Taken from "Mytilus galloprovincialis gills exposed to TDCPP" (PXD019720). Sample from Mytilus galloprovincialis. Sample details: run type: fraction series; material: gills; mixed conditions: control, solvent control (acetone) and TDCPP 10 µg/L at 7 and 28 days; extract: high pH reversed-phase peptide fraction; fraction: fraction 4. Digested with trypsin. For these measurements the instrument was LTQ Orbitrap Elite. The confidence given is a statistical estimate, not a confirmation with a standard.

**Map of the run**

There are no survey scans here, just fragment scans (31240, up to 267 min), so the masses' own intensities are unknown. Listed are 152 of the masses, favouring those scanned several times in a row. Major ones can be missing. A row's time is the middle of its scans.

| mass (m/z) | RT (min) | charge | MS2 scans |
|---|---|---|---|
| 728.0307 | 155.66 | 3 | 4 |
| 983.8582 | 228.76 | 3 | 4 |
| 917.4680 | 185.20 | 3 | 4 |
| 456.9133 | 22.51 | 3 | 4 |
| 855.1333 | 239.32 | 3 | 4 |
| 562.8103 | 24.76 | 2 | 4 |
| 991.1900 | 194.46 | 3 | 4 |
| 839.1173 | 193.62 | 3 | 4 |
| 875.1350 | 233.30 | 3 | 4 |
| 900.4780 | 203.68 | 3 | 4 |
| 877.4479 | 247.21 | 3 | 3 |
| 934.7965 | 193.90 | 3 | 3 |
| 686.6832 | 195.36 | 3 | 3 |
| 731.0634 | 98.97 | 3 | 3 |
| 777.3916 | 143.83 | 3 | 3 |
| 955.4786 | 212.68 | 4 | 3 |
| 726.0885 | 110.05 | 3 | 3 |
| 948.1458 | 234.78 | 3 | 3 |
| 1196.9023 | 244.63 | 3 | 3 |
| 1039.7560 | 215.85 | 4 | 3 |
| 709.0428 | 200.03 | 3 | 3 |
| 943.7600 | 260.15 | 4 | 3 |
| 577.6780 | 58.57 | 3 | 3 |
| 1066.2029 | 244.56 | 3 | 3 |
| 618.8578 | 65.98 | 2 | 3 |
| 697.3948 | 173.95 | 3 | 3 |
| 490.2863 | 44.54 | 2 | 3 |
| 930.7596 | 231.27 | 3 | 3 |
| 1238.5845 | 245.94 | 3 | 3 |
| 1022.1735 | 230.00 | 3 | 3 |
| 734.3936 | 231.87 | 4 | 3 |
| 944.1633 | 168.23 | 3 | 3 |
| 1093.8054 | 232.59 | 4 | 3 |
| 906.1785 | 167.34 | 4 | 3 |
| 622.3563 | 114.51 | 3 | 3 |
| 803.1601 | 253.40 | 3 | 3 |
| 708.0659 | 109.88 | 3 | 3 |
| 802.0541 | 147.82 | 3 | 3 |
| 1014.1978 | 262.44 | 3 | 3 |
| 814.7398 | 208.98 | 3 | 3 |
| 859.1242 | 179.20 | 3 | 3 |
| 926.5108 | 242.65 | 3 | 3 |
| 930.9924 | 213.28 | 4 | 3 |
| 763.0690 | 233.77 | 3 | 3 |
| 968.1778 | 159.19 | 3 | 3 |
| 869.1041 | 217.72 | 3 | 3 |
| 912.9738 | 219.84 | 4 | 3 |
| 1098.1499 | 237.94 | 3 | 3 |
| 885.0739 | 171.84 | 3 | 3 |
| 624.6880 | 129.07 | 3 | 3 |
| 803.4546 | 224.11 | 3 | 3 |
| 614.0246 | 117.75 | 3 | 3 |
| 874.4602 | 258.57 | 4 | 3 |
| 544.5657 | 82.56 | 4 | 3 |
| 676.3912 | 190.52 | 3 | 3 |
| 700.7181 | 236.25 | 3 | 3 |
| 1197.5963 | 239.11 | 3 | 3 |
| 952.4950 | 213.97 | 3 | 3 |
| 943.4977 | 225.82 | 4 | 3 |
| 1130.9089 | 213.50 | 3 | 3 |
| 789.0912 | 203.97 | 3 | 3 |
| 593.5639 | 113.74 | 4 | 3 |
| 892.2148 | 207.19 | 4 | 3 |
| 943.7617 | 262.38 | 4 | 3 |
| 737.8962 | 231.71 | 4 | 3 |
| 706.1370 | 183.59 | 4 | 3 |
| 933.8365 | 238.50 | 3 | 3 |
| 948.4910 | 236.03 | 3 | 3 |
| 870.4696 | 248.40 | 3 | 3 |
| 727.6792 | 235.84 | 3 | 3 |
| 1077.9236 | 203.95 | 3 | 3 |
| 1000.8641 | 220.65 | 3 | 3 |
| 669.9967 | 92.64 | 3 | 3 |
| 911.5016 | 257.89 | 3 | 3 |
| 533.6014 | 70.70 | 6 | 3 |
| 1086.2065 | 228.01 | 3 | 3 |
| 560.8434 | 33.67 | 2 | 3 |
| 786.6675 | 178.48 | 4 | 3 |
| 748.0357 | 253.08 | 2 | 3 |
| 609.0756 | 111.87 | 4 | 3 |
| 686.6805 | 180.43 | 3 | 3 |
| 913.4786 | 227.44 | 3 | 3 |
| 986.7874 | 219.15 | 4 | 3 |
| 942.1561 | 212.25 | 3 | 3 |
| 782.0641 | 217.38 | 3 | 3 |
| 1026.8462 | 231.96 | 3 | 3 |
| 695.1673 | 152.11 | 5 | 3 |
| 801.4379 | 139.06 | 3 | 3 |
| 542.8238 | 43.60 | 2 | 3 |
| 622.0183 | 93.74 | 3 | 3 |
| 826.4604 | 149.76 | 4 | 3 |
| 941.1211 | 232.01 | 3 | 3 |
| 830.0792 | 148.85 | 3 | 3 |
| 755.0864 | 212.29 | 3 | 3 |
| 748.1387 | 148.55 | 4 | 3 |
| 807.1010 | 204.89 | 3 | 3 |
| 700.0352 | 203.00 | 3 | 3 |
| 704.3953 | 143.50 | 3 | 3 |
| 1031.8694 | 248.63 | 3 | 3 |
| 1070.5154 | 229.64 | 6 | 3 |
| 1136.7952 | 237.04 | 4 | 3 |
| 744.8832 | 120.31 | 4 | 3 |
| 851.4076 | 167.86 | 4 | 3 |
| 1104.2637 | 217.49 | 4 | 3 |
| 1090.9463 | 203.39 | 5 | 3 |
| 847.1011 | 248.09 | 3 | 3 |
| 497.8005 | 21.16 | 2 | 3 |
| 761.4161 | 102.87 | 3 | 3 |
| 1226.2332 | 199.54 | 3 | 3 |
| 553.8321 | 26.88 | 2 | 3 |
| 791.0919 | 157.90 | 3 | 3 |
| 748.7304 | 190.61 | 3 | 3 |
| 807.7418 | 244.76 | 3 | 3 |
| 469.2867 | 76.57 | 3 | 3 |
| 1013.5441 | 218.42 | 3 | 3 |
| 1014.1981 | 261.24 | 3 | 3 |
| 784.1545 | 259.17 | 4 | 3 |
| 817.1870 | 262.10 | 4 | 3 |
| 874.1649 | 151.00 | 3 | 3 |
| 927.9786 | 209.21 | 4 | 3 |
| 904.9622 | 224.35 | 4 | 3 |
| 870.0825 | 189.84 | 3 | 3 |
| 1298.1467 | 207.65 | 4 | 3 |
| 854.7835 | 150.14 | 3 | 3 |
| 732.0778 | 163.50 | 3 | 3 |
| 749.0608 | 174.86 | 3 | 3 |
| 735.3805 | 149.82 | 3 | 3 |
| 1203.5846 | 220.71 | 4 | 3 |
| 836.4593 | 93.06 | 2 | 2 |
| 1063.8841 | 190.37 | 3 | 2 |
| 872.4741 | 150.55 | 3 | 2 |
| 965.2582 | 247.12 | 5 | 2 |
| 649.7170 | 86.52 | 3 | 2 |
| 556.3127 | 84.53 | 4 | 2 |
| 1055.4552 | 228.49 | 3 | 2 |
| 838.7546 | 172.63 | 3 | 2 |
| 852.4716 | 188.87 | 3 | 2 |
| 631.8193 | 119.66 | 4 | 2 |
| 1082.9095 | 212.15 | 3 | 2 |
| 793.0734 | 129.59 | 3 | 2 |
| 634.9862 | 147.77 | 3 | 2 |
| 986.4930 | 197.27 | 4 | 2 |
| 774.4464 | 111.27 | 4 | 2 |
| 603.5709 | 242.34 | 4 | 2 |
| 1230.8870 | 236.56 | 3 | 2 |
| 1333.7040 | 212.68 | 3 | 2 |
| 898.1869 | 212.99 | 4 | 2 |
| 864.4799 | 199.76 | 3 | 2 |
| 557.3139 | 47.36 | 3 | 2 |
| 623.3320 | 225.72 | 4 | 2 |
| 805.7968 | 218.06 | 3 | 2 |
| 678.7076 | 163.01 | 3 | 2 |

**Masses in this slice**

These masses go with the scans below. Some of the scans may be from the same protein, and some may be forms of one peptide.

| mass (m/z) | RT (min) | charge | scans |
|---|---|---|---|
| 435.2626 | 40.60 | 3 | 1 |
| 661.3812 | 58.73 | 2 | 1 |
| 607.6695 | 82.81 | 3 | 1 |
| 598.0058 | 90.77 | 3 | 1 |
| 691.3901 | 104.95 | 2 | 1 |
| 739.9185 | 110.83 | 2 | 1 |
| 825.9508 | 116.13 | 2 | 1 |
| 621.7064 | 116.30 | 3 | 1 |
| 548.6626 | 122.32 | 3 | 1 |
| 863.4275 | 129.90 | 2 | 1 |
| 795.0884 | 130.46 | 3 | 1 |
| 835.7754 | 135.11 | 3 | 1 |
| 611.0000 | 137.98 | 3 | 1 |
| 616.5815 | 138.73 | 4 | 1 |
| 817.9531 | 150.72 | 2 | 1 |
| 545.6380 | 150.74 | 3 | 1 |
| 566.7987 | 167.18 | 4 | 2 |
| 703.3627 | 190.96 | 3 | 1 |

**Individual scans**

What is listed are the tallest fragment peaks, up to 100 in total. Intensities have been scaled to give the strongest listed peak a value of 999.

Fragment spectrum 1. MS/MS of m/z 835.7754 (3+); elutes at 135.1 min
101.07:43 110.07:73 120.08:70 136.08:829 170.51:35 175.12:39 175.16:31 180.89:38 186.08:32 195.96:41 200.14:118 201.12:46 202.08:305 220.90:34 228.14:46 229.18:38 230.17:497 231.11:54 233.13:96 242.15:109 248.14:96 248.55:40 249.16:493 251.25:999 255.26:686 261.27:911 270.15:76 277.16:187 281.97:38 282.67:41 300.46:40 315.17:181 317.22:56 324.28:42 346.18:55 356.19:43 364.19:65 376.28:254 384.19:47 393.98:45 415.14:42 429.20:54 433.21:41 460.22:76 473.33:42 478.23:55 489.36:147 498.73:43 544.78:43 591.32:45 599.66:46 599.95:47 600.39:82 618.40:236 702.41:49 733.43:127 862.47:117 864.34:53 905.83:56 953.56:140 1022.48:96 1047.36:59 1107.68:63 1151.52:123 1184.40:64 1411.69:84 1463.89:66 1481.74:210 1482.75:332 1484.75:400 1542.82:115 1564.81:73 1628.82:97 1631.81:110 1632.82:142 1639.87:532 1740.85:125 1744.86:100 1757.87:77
Peak identities: immonium Q = 101.07, immonium F = 120.08, immonium Y = 136.08, intact tag = 230.17, a2 = 249.16, b2 = 277.16, int(LSN) = 315.17, b3-H2O = 346.18, int(NIQ) = 356.19, b3 = 364.19, y1 = 376.28, b4-H2O = 460.22, b4 = 478.23, y2 = 489.36, b5 = 591.32, y3-H2O = 600.39, y3 = 618.40, y4 = 733.43, y5 = 862.47, int(PYC(+57.02)K(+229.16)ED) = 1022.48, y8 = 1542.82, y9 = 1639.87
Best candidate: YLSNIQFPYC(+57.02)K(+229.16)EDEIK(+229.16)
Match confidence: 0.99
Source protein: Uncharacterized protein (MGAL_10B066915, A0A8B6GLU9)

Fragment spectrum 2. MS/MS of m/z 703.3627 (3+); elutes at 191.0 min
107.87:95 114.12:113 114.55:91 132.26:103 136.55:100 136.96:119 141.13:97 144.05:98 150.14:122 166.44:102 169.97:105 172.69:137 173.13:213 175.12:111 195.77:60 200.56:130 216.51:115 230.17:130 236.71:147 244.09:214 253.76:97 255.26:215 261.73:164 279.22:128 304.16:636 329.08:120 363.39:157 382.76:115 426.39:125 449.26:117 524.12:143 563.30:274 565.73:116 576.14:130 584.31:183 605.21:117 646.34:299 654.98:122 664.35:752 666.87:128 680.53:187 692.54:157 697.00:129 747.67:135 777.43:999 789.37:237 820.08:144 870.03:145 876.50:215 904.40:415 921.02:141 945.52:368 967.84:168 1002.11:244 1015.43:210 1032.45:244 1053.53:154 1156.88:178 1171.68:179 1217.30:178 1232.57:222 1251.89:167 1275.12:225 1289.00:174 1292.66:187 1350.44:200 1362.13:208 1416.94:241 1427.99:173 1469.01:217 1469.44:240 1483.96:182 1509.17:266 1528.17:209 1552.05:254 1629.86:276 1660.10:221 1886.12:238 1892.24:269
Peak identities: y1 = 175.12, intact tag = 230.17, y2 = 304.16, b3 = 563.30, b4-H2O = 646.34, b4 = 664.35, b5 = 777.43, y6 = 789.37, b6 = 876.50, y7 = 904.40, b7-H2O = 945.52, y8-NH3 = 1015.43, y8 = 1032.45, y10 = 1232.57
Best candidate: (+229.16)-FDATLVSLQDQLEDER
Match confidence: 0.99
Source protein: Uncharacterized protein (MGAL_10B077567, A0A8B6HIV7)

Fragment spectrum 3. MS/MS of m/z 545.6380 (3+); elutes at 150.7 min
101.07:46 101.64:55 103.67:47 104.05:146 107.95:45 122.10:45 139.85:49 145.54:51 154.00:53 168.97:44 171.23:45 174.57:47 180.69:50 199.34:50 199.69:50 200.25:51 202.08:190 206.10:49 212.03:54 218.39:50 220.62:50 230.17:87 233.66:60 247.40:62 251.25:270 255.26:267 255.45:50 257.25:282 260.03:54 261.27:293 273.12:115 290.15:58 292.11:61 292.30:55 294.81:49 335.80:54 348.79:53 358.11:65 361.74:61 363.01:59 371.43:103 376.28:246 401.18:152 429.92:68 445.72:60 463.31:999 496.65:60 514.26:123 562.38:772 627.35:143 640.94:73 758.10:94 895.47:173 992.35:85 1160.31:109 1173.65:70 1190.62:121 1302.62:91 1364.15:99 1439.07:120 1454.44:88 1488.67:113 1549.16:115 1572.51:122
Peak identities: immonium Q = 101.07, immonium M = 104.05, b3 = 202.08, intact tag = 230.17, b4 = 273.12, y1 = 376.28, b5 = 401.18, y2 = 463.31, b6 = 514.26, y3 = 562.38, b7 = 627.35
Best candidate: SGGAQLLSDMIVSK(+229.16)
Match confidence: 0.99
Source protein: Uncharacterized protein (MGAL_10B077567, A0A8B6HIV7)

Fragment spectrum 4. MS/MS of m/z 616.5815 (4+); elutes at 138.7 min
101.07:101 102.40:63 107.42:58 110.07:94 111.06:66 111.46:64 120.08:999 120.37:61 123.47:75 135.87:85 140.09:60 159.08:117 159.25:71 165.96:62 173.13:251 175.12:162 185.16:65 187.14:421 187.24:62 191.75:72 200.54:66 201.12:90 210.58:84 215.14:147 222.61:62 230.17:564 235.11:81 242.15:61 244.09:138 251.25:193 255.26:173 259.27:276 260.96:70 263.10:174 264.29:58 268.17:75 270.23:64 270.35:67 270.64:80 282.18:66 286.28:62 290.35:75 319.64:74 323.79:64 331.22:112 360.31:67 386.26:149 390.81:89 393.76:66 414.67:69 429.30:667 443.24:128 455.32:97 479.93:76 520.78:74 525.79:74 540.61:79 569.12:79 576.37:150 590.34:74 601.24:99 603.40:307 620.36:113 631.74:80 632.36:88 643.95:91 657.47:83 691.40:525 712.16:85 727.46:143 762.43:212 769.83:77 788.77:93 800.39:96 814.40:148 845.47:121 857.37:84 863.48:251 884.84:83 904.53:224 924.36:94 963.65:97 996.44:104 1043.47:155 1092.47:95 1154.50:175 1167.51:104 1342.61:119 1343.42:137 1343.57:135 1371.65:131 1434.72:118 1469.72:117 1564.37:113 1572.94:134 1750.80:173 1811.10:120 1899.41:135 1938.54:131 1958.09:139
Peak identities: immonium Q = 101.07, immonium F = 120.08, y1 = 175.12, intact tag = 230.17, y2 = 331.22, b2 = 429.30, y3-NH3 = 443.24, b3 = 576.37, int(K(+229.16)FD) = 620.36, b4 = 691.40, b5 = 762.43, y6-NH3 = 800.39, b6-H2O = 845.47, b6 = 863.48, y8-NH3 = 1043.47, y11-NH3 = 1371.65, y12-H2O = 1469.72
Best candidate: AK(+229.16)FDATLVSLQDQLEDERR
Match confidence: 0.90
Source protein: Uncharacterized protein (MGAL_10B077567, A0A8B6HIV7)

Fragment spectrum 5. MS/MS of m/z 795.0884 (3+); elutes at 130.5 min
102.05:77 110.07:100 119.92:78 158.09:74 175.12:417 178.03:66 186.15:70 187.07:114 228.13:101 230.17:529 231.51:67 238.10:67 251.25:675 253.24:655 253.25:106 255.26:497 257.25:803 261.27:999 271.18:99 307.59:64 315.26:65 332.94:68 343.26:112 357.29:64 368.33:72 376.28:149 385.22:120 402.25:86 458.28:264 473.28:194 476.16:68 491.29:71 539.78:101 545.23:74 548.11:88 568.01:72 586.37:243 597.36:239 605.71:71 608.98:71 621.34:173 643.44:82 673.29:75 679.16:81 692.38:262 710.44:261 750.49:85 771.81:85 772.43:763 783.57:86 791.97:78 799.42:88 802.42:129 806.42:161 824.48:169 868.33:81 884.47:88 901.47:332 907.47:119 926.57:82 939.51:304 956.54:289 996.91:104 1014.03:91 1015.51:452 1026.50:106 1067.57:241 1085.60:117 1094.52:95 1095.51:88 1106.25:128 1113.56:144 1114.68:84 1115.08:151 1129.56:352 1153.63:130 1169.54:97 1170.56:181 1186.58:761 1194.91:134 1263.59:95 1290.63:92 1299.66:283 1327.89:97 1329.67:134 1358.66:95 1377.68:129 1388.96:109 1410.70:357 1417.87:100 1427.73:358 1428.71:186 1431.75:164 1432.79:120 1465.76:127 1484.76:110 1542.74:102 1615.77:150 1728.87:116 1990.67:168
Peak identities: immonium E = 102.05, y1-NH3 = 158.09, y1 = 175.12, intact tag = 230.17, y2-NH3 = 271.18, a1 = 315.26, b1 = 343.26, y3-NH3 = 385.22, y3 = 402.25, b2 = 458.28, y4 = 473.28, y5 = 586.37, b3-NH3 = 597.36, b4-NH3 = 710.44, y7 = 772.43, b12(2+) = 806.42, b5-NH3 = 824.48, y8 = 901.47, b6-NH3 = 939.51, b6 = 956.54, y9 = 1015.51, b7-NH3 = 1067.57, y10 = 1129.56, y11-NH3 = 1169.54, y11 = 1186.58, y12 = 1299.66, y13-NH3 = 1410.70, y13 = 1427.73, b11-NH3 = 1465.76, y14 = 1542.74
Best candidate: (+229.16)-IDRLNDQLGNNEGELANLR
Match confidence: 0.99
Source protein: Uncharacterized protein (MGAL_10B077567, A0A8B6HIV7)

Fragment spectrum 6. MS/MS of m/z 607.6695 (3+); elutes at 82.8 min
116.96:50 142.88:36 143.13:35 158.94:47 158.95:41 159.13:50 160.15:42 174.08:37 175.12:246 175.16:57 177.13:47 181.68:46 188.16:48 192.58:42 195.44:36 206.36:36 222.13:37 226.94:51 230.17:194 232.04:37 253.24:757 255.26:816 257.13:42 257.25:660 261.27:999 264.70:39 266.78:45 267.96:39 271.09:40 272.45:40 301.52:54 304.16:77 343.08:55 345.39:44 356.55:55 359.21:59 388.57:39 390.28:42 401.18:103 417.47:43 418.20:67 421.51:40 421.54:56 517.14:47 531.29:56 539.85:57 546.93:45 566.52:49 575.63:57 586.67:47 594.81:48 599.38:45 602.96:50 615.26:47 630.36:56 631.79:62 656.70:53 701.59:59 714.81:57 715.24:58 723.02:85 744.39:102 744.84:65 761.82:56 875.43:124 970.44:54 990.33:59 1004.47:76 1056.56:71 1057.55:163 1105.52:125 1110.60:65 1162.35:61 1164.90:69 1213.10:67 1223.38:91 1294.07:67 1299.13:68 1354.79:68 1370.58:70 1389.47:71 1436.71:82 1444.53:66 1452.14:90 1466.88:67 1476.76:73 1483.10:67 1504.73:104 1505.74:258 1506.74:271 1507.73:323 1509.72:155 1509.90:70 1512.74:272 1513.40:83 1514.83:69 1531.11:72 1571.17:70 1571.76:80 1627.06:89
Peak identities: y1 = 175.12, intact tag = 230.17, y2 = 304.16, b1 = 359.21, y3-NH3 = 401.18, y3 = 418.20, y4 = 531.29, y5 = 630.36, y6 = 744.39, y7 = 875.43, y8 = 1004.47, y9 = 1105.52
Best candidate: (+229.16)-EK(+229.16)TEMNVLNER
Match confidence: 0.90
Source protein: Uncharacterized protein (MGAL_10B077567, A0A8B6HIV7)

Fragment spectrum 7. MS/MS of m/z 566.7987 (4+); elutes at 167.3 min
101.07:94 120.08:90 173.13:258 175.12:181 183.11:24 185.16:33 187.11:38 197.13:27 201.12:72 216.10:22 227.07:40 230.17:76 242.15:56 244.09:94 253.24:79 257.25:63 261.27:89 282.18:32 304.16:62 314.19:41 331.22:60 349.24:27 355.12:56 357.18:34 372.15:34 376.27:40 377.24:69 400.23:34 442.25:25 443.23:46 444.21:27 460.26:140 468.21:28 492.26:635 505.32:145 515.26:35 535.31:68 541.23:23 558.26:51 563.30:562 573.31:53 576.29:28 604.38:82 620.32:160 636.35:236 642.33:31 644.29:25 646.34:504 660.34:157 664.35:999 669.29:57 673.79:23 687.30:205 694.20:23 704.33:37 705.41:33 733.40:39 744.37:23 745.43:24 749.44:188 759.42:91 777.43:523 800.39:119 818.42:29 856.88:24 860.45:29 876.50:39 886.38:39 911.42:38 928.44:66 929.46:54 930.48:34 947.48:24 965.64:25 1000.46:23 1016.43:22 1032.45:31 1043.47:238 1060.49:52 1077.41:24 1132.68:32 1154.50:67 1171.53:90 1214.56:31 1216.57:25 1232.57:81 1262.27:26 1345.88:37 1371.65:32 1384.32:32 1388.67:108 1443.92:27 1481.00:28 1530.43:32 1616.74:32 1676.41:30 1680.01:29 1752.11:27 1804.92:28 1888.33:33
Against scan 2, this peptide measures about 156.10 Da heavier. Shared peaks include that scan's b3, b4, b5, b6 and y1. Shifted by that mass: that scan's y2 to 460.26 (y3 here), y7 to 1060.49 (y8 here), y10 to 1388.67 (y11 here).
Peak identities: immonium Q = 101.07, immonium F = 120.08, int(SL-CO) = 173.13, y1 = 175.12, int(SL-H2O) = 183.11, int(VS) = 187.11, int(SL) = 201.12, int(QD-CO) = 216.10, intact tag = 230.17, int(LQ) = 242.15, int(QD) = 244.09, y2-NH3 = 314.19, y2 = 331.22, a1 = 349.24, int(LQD) = 357.18, int(QDQ) = 372.15, b1 = 377.24, y3-H2O = 442.25, y3-NH3 = 443.23, int(SLQD) = 444.21, y3 = 460.26, b2 = 492.26, a3 = 535.31, y4-NH3 = 558.26, b3 = 563.30, a4 = 636.35, b4-H2O = 646.34, b4 = 664.35, y5-NH3 = 687.30, y5 = 704.33, y12(2+) = 744.37, a5 = 749.44, b5-H2O = 759.42, b5 = 777.43, y6-NH3 = 800.39, b6 = 876.50, y7-NH3 = 928.44, y8-NH3 = 1043.47, y8 = 1060.49, y9-NH3 = 1171.53, y11-NH3 = 1371.65, y11 = 1388.67, b14 = 1804.92
Best candidate: (+229.16)-FDATLVSLQDQLEDERR
Match confidence: 0.99
Source protein: Uncharacterized protein (MGAL_10B077567, A0A8B6HIV7)

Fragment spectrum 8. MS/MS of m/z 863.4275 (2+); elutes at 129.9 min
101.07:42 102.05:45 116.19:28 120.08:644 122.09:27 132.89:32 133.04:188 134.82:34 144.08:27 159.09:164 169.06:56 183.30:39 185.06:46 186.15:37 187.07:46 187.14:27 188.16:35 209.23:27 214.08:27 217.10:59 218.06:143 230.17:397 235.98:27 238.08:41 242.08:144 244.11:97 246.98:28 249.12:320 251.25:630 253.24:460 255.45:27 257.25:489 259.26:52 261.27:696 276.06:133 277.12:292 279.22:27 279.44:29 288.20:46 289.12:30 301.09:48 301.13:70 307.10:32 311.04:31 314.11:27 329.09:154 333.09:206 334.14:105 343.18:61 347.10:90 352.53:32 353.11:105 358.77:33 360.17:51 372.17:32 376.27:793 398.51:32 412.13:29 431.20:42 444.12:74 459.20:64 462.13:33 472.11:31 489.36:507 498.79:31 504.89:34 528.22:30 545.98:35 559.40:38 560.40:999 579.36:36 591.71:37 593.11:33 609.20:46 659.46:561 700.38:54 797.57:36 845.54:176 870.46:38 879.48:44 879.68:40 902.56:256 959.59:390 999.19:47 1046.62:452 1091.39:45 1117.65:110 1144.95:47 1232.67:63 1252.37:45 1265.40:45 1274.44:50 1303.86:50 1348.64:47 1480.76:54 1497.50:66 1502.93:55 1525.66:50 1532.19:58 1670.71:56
Peak identities: immonium E = 102.05, immonium F = 120.08, immonium C(cam) = 133.04, immonium W = 159.09, int(EG-H2O) = 169.06, int(EG) = 187.07, int(GC(+57.02)) = 218.06, intact tag = 230.17, int(GW) = 244.11, a2 = 249.12, int(C(+57.02)D) = 276.06, b2 = 277.12, int(GGW) = 301.13, int(EGC(+57.02)-H2O) = 329.09, int(GC(+57.02)D) = 333.09, b3 = 334.14, int(GWV) = 343.18, int(EGC(+57.02)) = 347.10, y1 = 376.27, int(EGC(+57.02)D) = 462.13, y2 = 489.36, y3 = 560.40, b5 = 609.20, y4 = 659.46, y5 = 845.54, y6 = 902.56, y7 = 959.59, y8 = 1046.62, y9 = 1117.65, y10 = 1232.67
Best candidate: FEGC(+57.02)DASGGWVAIK(+229.16)
Match confidence: 0.99
Source protein: Uncharacterized protein (MGAL_10B077567, A0A8B6HIV7)

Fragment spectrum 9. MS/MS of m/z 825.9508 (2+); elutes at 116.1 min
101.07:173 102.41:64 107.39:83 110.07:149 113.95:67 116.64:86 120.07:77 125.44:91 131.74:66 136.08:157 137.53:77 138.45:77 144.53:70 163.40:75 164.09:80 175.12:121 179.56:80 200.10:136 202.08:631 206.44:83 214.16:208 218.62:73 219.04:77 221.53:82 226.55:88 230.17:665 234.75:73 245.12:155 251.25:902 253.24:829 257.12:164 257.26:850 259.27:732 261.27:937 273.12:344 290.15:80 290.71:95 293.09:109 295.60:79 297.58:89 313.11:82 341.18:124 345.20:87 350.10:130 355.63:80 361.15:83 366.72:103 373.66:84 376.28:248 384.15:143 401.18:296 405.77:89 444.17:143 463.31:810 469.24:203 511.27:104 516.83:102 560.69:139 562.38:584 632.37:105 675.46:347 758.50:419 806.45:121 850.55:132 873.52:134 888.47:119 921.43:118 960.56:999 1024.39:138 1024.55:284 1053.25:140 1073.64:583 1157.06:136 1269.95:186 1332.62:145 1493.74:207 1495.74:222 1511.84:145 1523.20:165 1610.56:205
Against scan 3, this peptide measures about 15.99 Da heavier. The peaks in common include scan 3's b3, b4, b5, y1, y2 and y3.
Peak identities: immonium Q = 101.07, b3 = 202.08, intact tag = 230.17, a4 = 245.12, int(GAQ) = 257.12, b4 = 273.12, int(SDM(+15.99)) = 350.10, y1 = 376.28, b5-NH3 = 384.15, b5 = 401.18, y2 = 463.31, y3 = 562.38, y4 = 675.46, y5-CH4SO = 758.50, y6-CH4SO = 873.52, y7-CH4SO = 960.56, y7 = 1024.55, y8-CH4SO = 1073.64
Best candidate: SGGAQLLSDM(+15.99)IVSK(+229.16)
Match confidence: 0.99
Source protein: Uncharacterized protein (MGAL_10B077567, A0A8B6HIV7)

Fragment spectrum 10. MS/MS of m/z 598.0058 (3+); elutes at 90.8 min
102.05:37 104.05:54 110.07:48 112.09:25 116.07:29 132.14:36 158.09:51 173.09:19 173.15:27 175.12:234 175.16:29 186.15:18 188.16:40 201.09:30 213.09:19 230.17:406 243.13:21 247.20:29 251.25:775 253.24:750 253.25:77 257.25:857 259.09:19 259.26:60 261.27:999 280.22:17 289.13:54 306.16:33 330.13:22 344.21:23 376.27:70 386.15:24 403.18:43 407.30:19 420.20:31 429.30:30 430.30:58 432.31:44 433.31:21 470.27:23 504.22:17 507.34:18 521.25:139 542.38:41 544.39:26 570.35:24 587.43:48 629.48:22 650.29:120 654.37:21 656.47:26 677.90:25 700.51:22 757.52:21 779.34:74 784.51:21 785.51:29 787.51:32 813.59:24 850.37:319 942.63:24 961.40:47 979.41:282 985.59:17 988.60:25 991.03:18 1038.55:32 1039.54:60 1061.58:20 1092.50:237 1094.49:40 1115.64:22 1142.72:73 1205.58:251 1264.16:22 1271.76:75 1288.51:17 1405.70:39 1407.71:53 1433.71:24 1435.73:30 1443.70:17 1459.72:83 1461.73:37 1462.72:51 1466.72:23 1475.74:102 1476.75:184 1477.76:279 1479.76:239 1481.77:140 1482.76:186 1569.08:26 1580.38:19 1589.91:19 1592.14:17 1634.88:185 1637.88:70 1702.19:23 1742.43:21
Peak identities: immonium E = 102.05, immonium M = 104.05, immonium R-NH3 = 112.09, y1-NH3 = 158.09, y1 = 175.12, intact tag = 230.17, y2-NH3 = 289.13, y2 = 306.16, int(EAE) = 330.13, y3-NH3 = 403.18, b3(2+) = 407.30, y3 = 420.20, y4-NH3 = 504.22, b5(2+) = 507.34, y4 = 521.25, b1 = 587.43, y5 = 650.29, b8-H2O(2+) = 677.90, b2 = 700.51, y6 = 779.34, b3 = 813.59, y7 = 850.37, b4 = 942.63, y8-H2O = 961.40, y8 = 979.41, y9 = 1092.50, b6 = 1142.72, y10 = 1205.58, b7 = 1271.76
Best candidate: (+229.16)-K(+229.16)LLEAEETNMR
Match confidence: 0.99
Source protein: Uncharacterized protein (MGAL_10B077567, A0A8B6HIV7)

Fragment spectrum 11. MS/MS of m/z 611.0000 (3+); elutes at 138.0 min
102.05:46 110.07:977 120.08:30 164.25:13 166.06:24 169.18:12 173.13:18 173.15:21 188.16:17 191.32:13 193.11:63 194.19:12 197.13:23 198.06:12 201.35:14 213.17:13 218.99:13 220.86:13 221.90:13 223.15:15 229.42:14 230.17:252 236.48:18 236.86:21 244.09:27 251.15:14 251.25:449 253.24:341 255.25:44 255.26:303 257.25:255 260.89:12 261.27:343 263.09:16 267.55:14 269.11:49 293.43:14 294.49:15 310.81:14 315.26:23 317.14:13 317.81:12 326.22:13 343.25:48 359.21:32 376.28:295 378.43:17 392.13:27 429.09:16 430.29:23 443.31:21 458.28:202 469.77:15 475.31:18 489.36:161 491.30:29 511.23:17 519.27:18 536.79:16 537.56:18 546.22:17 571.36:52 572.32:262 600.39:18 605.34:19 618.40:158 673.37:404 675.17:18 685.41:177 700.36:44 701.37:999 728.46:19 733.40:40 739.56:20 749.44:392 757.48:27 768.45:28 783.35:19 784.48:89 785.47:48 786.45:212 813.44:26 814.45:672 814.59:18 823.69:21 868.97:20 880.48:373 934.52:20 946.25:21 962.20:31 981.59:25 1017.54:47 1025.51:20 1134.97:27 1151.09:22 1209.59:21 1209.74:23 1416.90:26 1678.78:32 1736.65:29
Peak identities: immonium E = 102.05, immonium H = 110.07, int(IH-CO) = 223.15, intact tag = 230.17, int(NE) = 244.09, int(IH) = 251.15, int(MM) = 263.09, int(HM) = 269.11, a1 = 315.26, b1 = 343.25, y1 = 376.28, int(MME) = 392.13, a2 = 430.29, b2 = 458.28, y2 = 489.36, int(EIHM) = 511.23, b3 = 572.32, y3-H2O = 600.39, y3 = 618.40, a4 = 673.37, b4 = 701.37, y4 = 749.44, a5 = 786.45, b5 = 814.45, y5 = 880.48, y6 = 1017.54
Best candidate: (+229.16)-LDNEIHMMEIK(+229.16)
Match confidence: 0.99
Source protein: Uncharacterized protein (MGAL_10B066915, A0A8B6GLU9)

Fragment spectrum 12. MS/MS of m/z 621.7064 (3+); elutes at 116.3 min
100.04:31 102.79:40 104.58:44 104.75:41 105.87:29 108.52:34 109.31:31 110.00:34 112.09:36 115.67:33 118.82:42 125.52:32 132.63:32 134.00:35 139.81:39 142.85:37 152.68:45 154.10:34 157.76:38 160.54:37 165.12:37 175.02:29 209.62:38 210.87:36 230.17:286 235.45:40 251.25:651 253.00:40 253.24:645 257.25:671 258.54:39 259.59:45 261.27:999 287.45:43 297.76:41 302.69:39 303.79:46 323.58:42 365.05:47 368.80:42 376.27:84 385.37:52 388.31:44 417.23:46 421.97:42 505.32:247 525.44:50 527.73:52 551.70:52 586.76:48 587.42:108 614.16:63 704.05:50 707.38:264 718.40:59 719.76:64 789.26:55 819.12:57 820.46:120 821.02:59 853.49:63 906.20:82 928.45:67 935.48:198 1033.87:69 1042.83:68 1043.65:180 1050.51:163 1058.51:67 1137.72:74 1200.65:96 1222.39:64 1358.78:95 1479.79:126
Peak identities: intact tag = 230.17, y1 = 376.27, y2 = 505.32, b1 = 587.42, y4 = 707.38, y5 = 820.46, y6 = 935.48, b5 = 1043.65, y7 = 1050.51, b8 = 1358.78
Best candidate: (+229.16)-K(+229.16)IIDDLSDEK(+229.16)
Match confidence: 0.99
Source protein: Uncharacterized protein (MGAL_10B077567, A0A8B6HIV7)

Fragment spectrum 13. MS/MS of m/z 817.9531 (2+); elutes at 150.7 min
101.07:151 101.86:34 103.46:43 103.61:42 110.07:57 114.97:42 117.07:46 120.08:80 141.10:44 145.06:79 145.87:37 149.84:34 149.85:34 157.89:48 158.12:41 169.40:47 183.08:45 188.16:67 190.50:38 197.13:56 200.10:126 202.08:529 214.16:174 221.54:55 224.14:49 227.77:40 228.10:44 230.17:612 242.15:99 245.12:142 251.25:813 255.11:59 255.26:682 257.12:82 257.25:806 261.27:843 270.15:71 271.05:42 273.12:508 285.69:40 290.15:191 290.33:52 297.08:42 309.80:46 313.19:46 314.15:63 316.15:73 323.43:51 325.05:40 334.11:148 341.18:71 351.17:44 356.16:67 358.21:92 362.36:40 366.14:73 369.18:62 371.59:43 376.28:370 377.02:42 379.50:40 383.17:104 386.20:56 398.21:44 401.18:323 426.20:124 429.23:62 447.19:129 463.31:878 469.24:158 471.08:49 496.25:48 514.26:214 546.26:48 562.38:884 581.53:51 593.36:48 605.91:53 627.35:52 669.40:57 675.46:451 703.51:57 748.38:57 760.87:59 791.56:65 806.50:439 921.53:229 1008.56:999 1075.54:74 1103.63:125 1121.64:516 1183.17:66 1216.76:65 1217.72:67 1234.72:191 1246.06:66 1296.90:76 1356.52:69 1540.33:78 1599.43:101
Same neutral mass as scan 3, at another charge and at about the same time. The peaks in common include scan 3's b3, b4, b5, b6, b7, y1, y2 and y3.
Peak identities: immonium Q = 101.07, a2 = 117.07, b2 = 145.06, int(AQ) = 200.10, b3 = 202.08, int(QL-CO) = 214.16, intact tag = 230.17, int(QL) = 242.15, a4 = 245.12, b4-H2O = 255.11, int(GAQ) = 257.12, b4 = 273.12, int(AQL) = 313.19, int(GGAQ) = 314.15, int(LSD) = 316.15, int(SDM) = 334.11, y1 = 376.28, b5-H2O = 383.17, b5 = 401.18, int(LLSD) = 429.23, int(LSDM) = 447.19, y2 = 463.31, b6-H2O = 496.25, b6 = 514.26, y3 = 562.38, b7 = 627.35, y4 = 675.46, y5 = 806.50, y6 = 921.53, y7 = 1008.56, y8-H2O = 1103.63, y8 = 1121.64, y9 = 1234.72
Best candidate: SGGAQLLSDMIVSK(+229.16)
Match confidence: 0.99
Source protein: Uncharacterized protein (MGAL_10B077567, A0A8B6HIV7)

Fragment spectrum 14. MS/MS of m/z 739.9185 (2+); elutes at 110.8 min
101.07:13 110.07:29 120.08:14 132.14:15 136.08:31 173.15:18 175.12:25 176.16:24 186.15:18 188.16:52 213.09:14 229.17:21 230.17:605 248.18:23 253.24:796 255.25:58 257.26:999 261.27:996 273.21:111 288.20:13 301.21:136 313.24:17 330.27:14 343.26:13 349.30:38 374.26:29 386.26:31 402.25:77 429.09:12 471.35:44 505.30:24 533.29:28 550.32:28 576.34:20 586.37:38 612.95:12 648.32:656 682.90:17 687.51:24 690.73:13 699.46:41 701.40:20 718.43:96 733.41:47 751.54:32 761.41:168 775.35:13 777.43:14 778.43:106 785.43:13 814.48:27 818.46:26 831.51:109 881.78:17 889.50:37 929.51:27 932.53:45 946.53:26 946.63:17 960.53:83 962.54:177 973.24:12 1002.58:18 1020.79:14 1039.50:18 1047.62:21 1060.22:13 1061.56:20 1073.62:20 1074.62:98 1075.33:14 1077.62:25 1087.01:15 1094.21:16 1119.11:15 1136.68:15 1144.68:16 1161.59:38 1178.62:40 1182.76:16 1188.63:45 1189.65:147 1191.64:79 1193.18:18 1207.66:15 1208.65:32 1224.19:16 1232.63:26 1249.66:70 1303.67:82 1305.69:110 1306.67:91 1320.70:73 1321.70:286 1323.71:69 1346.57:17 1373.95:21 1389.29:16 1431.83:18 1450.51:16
Peak identities: intact tag = 230.17, a1 = 273.21, b1 = 301.21, a2 = 374.26, b2 = 402.25, a3 = 505.30, b3 = 533.29, int(DIK(+229.16)) = 586.37, b4 = 648.32, int(DIK(+229.16)I) = 699.46, y4-NH3 = 701.40, y4 = 718.43, a5 = 733.41, b5 = 761.41, y5-NH3 = 814.48, y5 = 831.51, y6-NH3 = 929.51, y8-NH3 = 1161.59, y8 = 1178.62
Best candidate: (+229.16)-ATMDIK(+229.16)IDN
Match confidence: 0.95
Source protein: Uncharacterized protein (MGAL_10B077567, A0A8B6HIV7)

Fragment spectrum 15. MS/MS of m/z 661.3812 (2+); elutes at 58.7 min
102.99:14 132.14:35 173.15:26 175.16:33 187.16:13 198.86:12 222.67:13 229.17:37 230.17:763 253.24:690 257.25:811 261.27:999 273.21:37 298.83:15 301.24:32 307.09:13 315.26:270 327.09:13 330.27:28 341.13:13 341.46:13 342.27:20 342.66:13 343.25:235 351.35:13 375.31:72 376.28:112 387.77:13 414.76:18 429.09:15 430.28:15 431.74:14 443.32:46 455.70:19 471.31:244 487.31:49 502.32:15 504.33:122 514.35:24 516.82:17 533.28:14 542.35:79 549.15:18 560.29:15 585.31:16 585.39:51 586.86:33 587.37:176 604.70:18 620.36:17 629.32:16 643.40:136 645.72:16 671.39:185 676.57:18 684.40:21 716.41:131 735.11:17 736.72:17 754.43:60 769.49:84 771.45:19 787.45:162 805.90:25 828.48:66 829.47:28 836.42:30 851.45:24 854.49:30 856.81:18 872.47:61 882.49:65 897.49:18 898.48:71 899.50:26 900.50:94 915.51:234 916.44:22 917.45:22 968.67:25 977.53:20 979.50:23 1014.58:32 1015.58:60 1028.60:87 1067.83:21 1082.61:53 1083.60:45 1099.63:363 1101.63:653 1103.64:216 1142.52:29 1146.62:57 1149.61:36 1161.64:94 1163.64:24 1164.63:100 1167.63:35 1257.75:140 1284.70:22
Peak identities: intact tag = 230.17, a1 = 315.26, b1 = 343.25, y1 = 376.28, a2 = 443.32, b2 = 471.31, y2-NH3 = 487.31, y2 = 504.33, a3 = 514.35, b3 = 542.35, y3-CH4SO = 587.37, a4 = 643.40, b4 = 671.39, y4-CH4SO = 716.41, b5-CH4SO = 754.43, y5-CH4SO = 787.45, y5 = 851.45, b6-CH4SO = 882.49, y6-CH4SO = 915.51, y6 = 979.50
Best candidate: (+229.16)-IQAEM(+15.99)QK(+229.16)
Match confidence: 0.98
Source protein: Uncharacterized protein (MGAL_10B077567, A0A8B6HIV7)

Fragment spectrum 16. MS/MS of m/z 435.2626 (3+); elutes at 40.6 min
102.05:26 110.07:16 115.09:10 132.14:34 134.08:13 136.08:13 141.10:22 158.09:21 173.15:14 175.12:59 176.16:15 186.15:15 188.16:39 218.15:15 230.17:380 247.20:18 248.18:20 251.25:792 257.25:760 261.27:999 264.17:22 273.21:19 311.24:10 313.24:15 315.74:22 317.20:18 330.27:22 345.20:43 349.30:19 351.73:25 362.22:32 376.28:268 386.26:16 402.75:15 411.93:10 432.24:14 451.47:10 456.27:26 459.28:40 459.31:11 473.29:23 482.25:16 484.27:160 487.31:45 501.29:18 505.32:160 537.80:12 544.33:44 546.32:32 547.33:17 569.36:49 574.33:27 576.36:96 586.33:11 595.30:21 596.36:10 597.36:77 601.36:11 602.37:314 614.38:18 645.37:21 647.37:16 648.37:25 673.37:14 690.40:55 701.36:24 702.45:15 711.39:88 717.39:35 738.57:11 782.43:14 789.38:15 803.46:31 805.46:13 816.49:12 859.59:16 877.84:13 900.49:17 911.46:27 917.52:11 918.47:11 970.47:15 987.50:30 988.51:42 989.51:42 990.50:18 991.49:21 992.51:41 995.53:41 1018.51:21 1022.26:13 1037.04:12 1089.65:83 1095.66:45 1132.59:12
Peak identities: immonium E = 102.05, intact tag = 230.17, a1 = 317.20, b1 = 345.20, y1 = 376.28, b2-NH3 = 484.27, y2-H2O = 487.31, y2 = 505.32, y3 = 576.36, b3-NH3 = 597.36, b3 = 614.38, y4-NH3 = 673.37, y4 = 690.40, b5-NH3 = 782.43
Best candidate: (+229.16)-DRINAEK(+229.16)
Match confidence: 0.95
Source protein: Uncharacterized protein (MGAL_10B077567, A0A8B6HIV7)

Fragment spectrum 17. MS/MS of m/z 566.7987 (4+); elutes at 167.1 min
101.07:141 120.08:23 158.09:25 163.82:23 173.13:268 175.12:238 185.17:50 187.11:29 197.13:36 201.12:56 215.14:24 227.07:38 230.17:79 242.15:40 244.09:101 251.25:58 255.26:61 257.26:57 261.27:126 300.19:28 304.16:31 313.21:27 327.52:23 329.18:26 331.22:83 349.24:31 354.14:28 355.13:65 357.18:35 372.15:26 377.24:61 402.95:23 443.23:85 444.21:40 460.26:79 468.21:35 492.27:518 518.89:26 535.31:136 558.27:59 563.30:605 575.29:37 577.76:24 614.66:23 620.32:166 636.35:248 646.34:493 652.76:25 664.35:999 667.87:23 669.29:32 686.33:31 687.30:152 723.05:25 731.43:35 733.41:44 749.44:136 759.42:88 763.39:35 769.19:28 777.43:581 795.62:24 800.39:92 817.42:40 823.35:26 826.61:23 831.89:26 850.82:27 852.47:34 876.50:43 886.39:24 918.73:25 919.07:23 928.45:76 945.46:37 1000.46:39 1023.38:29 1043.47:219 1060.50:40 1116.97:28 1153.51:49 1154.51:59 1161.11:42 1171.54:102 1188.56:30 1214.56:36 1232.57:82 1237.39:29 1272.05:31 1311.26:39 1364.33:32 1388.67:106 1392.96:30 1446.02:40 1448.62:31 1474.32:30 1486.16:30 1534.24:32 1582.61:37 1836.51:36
Same precursor as scan 7 and at about the same time. Shared peaks include that scan's b4, b5, b6, y1, y2, y3, y8 and y11.
Peak identities: immonium Q = 101.07, immonium F = 120.08, y1-NH3 = 158.09, int(SL-CO) = 173.13, y1 = 175.12, int(VS) = 187.11, int(TL-H2O) = 197.13, int(SL) = 201.12, int(TL) = 215.14, intact tag = 230.17, int(LQ) = 242.15, int(QD) = 244.09, int(LVS) = 300.19, y2-H2O = 313.21, int(SLQ) = 329.18, y2 = 331.22, a1 = 349.24, int(LQD) = 357.18, int(QDQ) = 372.15, b1 = 377.24, y3-NH3 = 443.23, int(SLQD) = 444.21, y3 = 460.26, b2 = 492.27, a3 = 535.31, y4-NH3 = 558.27, b3 = 563.30, y4 = 575.29, a4 = 636.35, b4-H2O = 646.34, b4 = 664.35, y5-H2O = 686.33, y5-NH3 = 687.30, a5 = 749.44, b5-H2O = 759.42, b5 = 777.43, y6-NH3 = 800.39, y6 = 817.42, b6 = 876.50, y7-NH3 = 928.45, y8-NH3 = 1043.47, y8 = 1060.50, y9-NH3 = 1171.54, y9 = 1188.56, y11 = 1388.67
Best candidate: (+229.16)-FDATLVSLQDQLEDERR
Match confidence: 0.99
Source protein: Uncharacterized protein (MGAL_10B077567, A0A8B6HIV7)

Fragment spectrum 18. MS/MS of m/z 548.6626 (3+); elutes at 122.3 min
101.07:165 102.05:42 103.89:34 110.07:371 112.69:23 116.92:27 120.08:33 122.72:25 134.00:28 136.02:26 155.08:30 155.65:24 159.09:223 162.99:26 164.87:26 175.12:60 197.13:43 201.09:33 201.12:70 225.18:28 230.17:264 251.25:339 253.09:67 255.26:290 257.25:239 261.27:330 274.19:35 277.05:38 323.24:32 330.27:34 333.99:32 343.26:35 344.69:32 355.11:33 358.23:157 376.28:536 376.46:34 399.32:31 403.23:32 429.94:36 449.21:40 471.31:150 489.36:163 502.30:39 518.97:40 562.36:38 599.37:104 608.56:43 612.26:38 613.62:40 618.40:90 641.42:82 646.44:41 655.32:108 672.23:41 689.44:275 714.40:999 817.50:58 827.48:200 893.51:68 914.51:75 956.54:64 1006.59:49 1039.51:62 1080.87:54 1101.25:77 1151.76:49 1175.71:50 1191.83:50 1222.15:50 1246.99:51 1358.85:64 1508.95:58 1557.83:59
Peak identities: immonium Q = 101.07, immonium E = 102.05, intact tag = 230.17, b1 = 358.23, y1 = 376.28, b2 = 471.31, y2 = 489.36, b3 = 599.37, y3 = 618.40, y4 = 689.44, b4 = 714.40, y5 = 817.50, b5 = 827.48
Best candidate: (+229.16)-QIQDIQAEIK(+229.16)
Match confidence: 0.99
Source protein: Uncharacterized protein (MGAL_10B066915, A0A8B6GLU9)

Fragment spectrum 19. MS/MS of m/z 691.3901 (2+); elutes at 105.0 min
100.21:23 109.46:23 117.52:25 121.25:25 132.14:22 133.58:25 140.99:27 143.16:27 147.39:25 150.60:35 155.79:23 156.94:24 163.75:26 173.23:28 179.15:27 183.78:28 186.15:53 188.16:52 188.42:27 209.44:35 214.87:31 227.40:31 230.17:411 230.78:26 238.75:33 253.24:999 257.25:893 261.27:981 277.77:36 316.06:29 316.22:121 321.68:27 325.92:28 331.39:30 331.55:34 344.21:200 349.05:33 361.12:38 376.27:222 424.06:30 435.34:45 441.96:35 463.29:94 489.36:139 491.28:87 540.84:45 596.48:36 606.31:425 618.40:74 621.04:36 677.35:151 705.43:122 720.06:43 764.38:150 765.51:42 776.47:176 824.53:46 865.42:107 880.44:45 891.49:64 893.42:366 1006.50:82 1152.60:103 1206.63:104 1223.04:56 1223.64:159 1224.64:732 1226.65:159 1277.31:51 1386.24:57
Peak identities: intact tag = 230.17, a1 = 316.22, b1 = 344.21, y1 = 376.27, a2 = 463.29, y2 = 489.36, b2 = 491.28, b3 = 606.31, y3 = 618.40, b4 = 677.35, y4 = 705.43, b5 = 764.38, y5 = 776.47, a6 = 865.42, y6 = 891.49, b6 = 893.42, b7 = 1006.50
Best candidate: (+229.16)-NFDASEIK(+229.16)
Match confidence: 0.99
Source protein: Uncharacterized protein (MGAL_10B077567, A0A8B6HIV7)

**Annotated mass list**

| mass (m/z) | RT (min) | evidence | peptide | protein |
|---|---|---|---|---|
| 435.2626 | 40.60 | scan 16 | (+229.16)-DRINAEK(+229.16) | Uncharacterized protein (A0A8B6HIV7) |
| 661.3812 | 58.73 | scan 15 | (+229.16)-IQAEM(+15.99)QK(+229.16) | Uncharacterized protein (A0A8B6HIV7) |
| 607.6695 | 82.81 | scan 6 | (+229.16)-EK(+229.16)TEMNVLNER | Uncharacterized protein (A0A8B6HIV7) |
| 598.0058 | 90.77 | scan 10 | (+229.16)-K(+229.16)LLEAEETNMR | Uncharacterized protein (A0A8B6HIV7) |
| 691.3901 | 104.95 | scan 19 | (+229.16)-NFDASEIK(+229.16) | Uncharacterized protein (A0A8B6HIV7) |
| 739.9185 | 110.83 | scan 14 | (+229.16)-ATMDIK(+229.16)IDN | Uncharacterized protein (A0A8B6HIV7) |
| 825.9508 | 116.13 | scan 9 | SGGAQLLSDM(+15.99)IVSK(+229.16) | Uncharacterized protein (A0A8B6HIV7) |
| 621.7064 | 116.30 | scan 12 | (+229.16)-K(+229.16)IIDDLSDEK(+229.16) | Uncharacterized protein (A0A8B6HIV7) |
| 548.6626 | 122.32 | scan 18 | (+229.16)-QIQDIQAEIK(+229.16) | Uncharacterized protein (A0A8B6GLU9) |
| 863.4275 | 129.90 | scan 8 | FEGC(+57.02)DASGGWVAIK(+229.16) | Uncharacterized protein (A0A8B6HIV7) |
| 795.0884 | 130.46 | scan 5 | (+229.16)-IDRLNDQLGNNEGELANLR | Uncharacterized protein (A0A8B6HIV7) |
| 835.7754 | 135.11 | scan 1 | YLSNIQFPYC(+57.02)K(+229.16)EDEIK(+229.16) | Uncharacterized protein (A0A8B6GLU9) |
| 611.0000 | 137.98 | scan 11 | (+229.16)-LDNEIHMMEIK(+229.16) | Uncharacterized protein (A0A8B6GLU9) |
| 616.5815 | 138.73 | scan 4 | AK(+229.16)FDATLVSLQDQLEDERR | Uncharacterized protein (A0A8B6HIV7) |
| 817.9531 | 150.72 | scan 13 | SGGAQLLSDMIVSK(+229.16) | Uncharacterized protein (A0A8B6HIV7) |
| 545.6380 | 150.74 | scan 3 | SGGAQLLSDMIVSK(+229.16) | Uncharacterized protein (A0A8B6HIV7) |
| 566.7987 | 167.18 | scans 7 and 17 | (+229.16)-FDATLVSLQDQLEDERR | Uncharacterized protein (A0A8B6HIV7) |
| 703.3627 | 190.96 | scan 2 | (+229.16)-FDATLVSLQDQLEDER | Uncharacterized protein (A0A8B6HIV7) |

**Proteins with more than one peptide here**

- Scans 1, 11 and 18: 3 peptides of Uncharacterized protein (MGAL_10B066915, A0A8B6GLU9). These scans cover residues 17-27, 118-127 and 243-258 of its 369 residues.
- Scans 2, 3, 4, 5, 6, 7, 8, 9, 10, 12, 13, 14, 15, 16, 17 and 19: 13 peptides of Uncharacterized protein (MGAL_10B077567, A0A8B6HIV7). These scans cover residues 81-91, 121-128, 140-175, 184-202, 306-312, 425-435, 446-459, 489-502 and 582-590 of its 590 residues.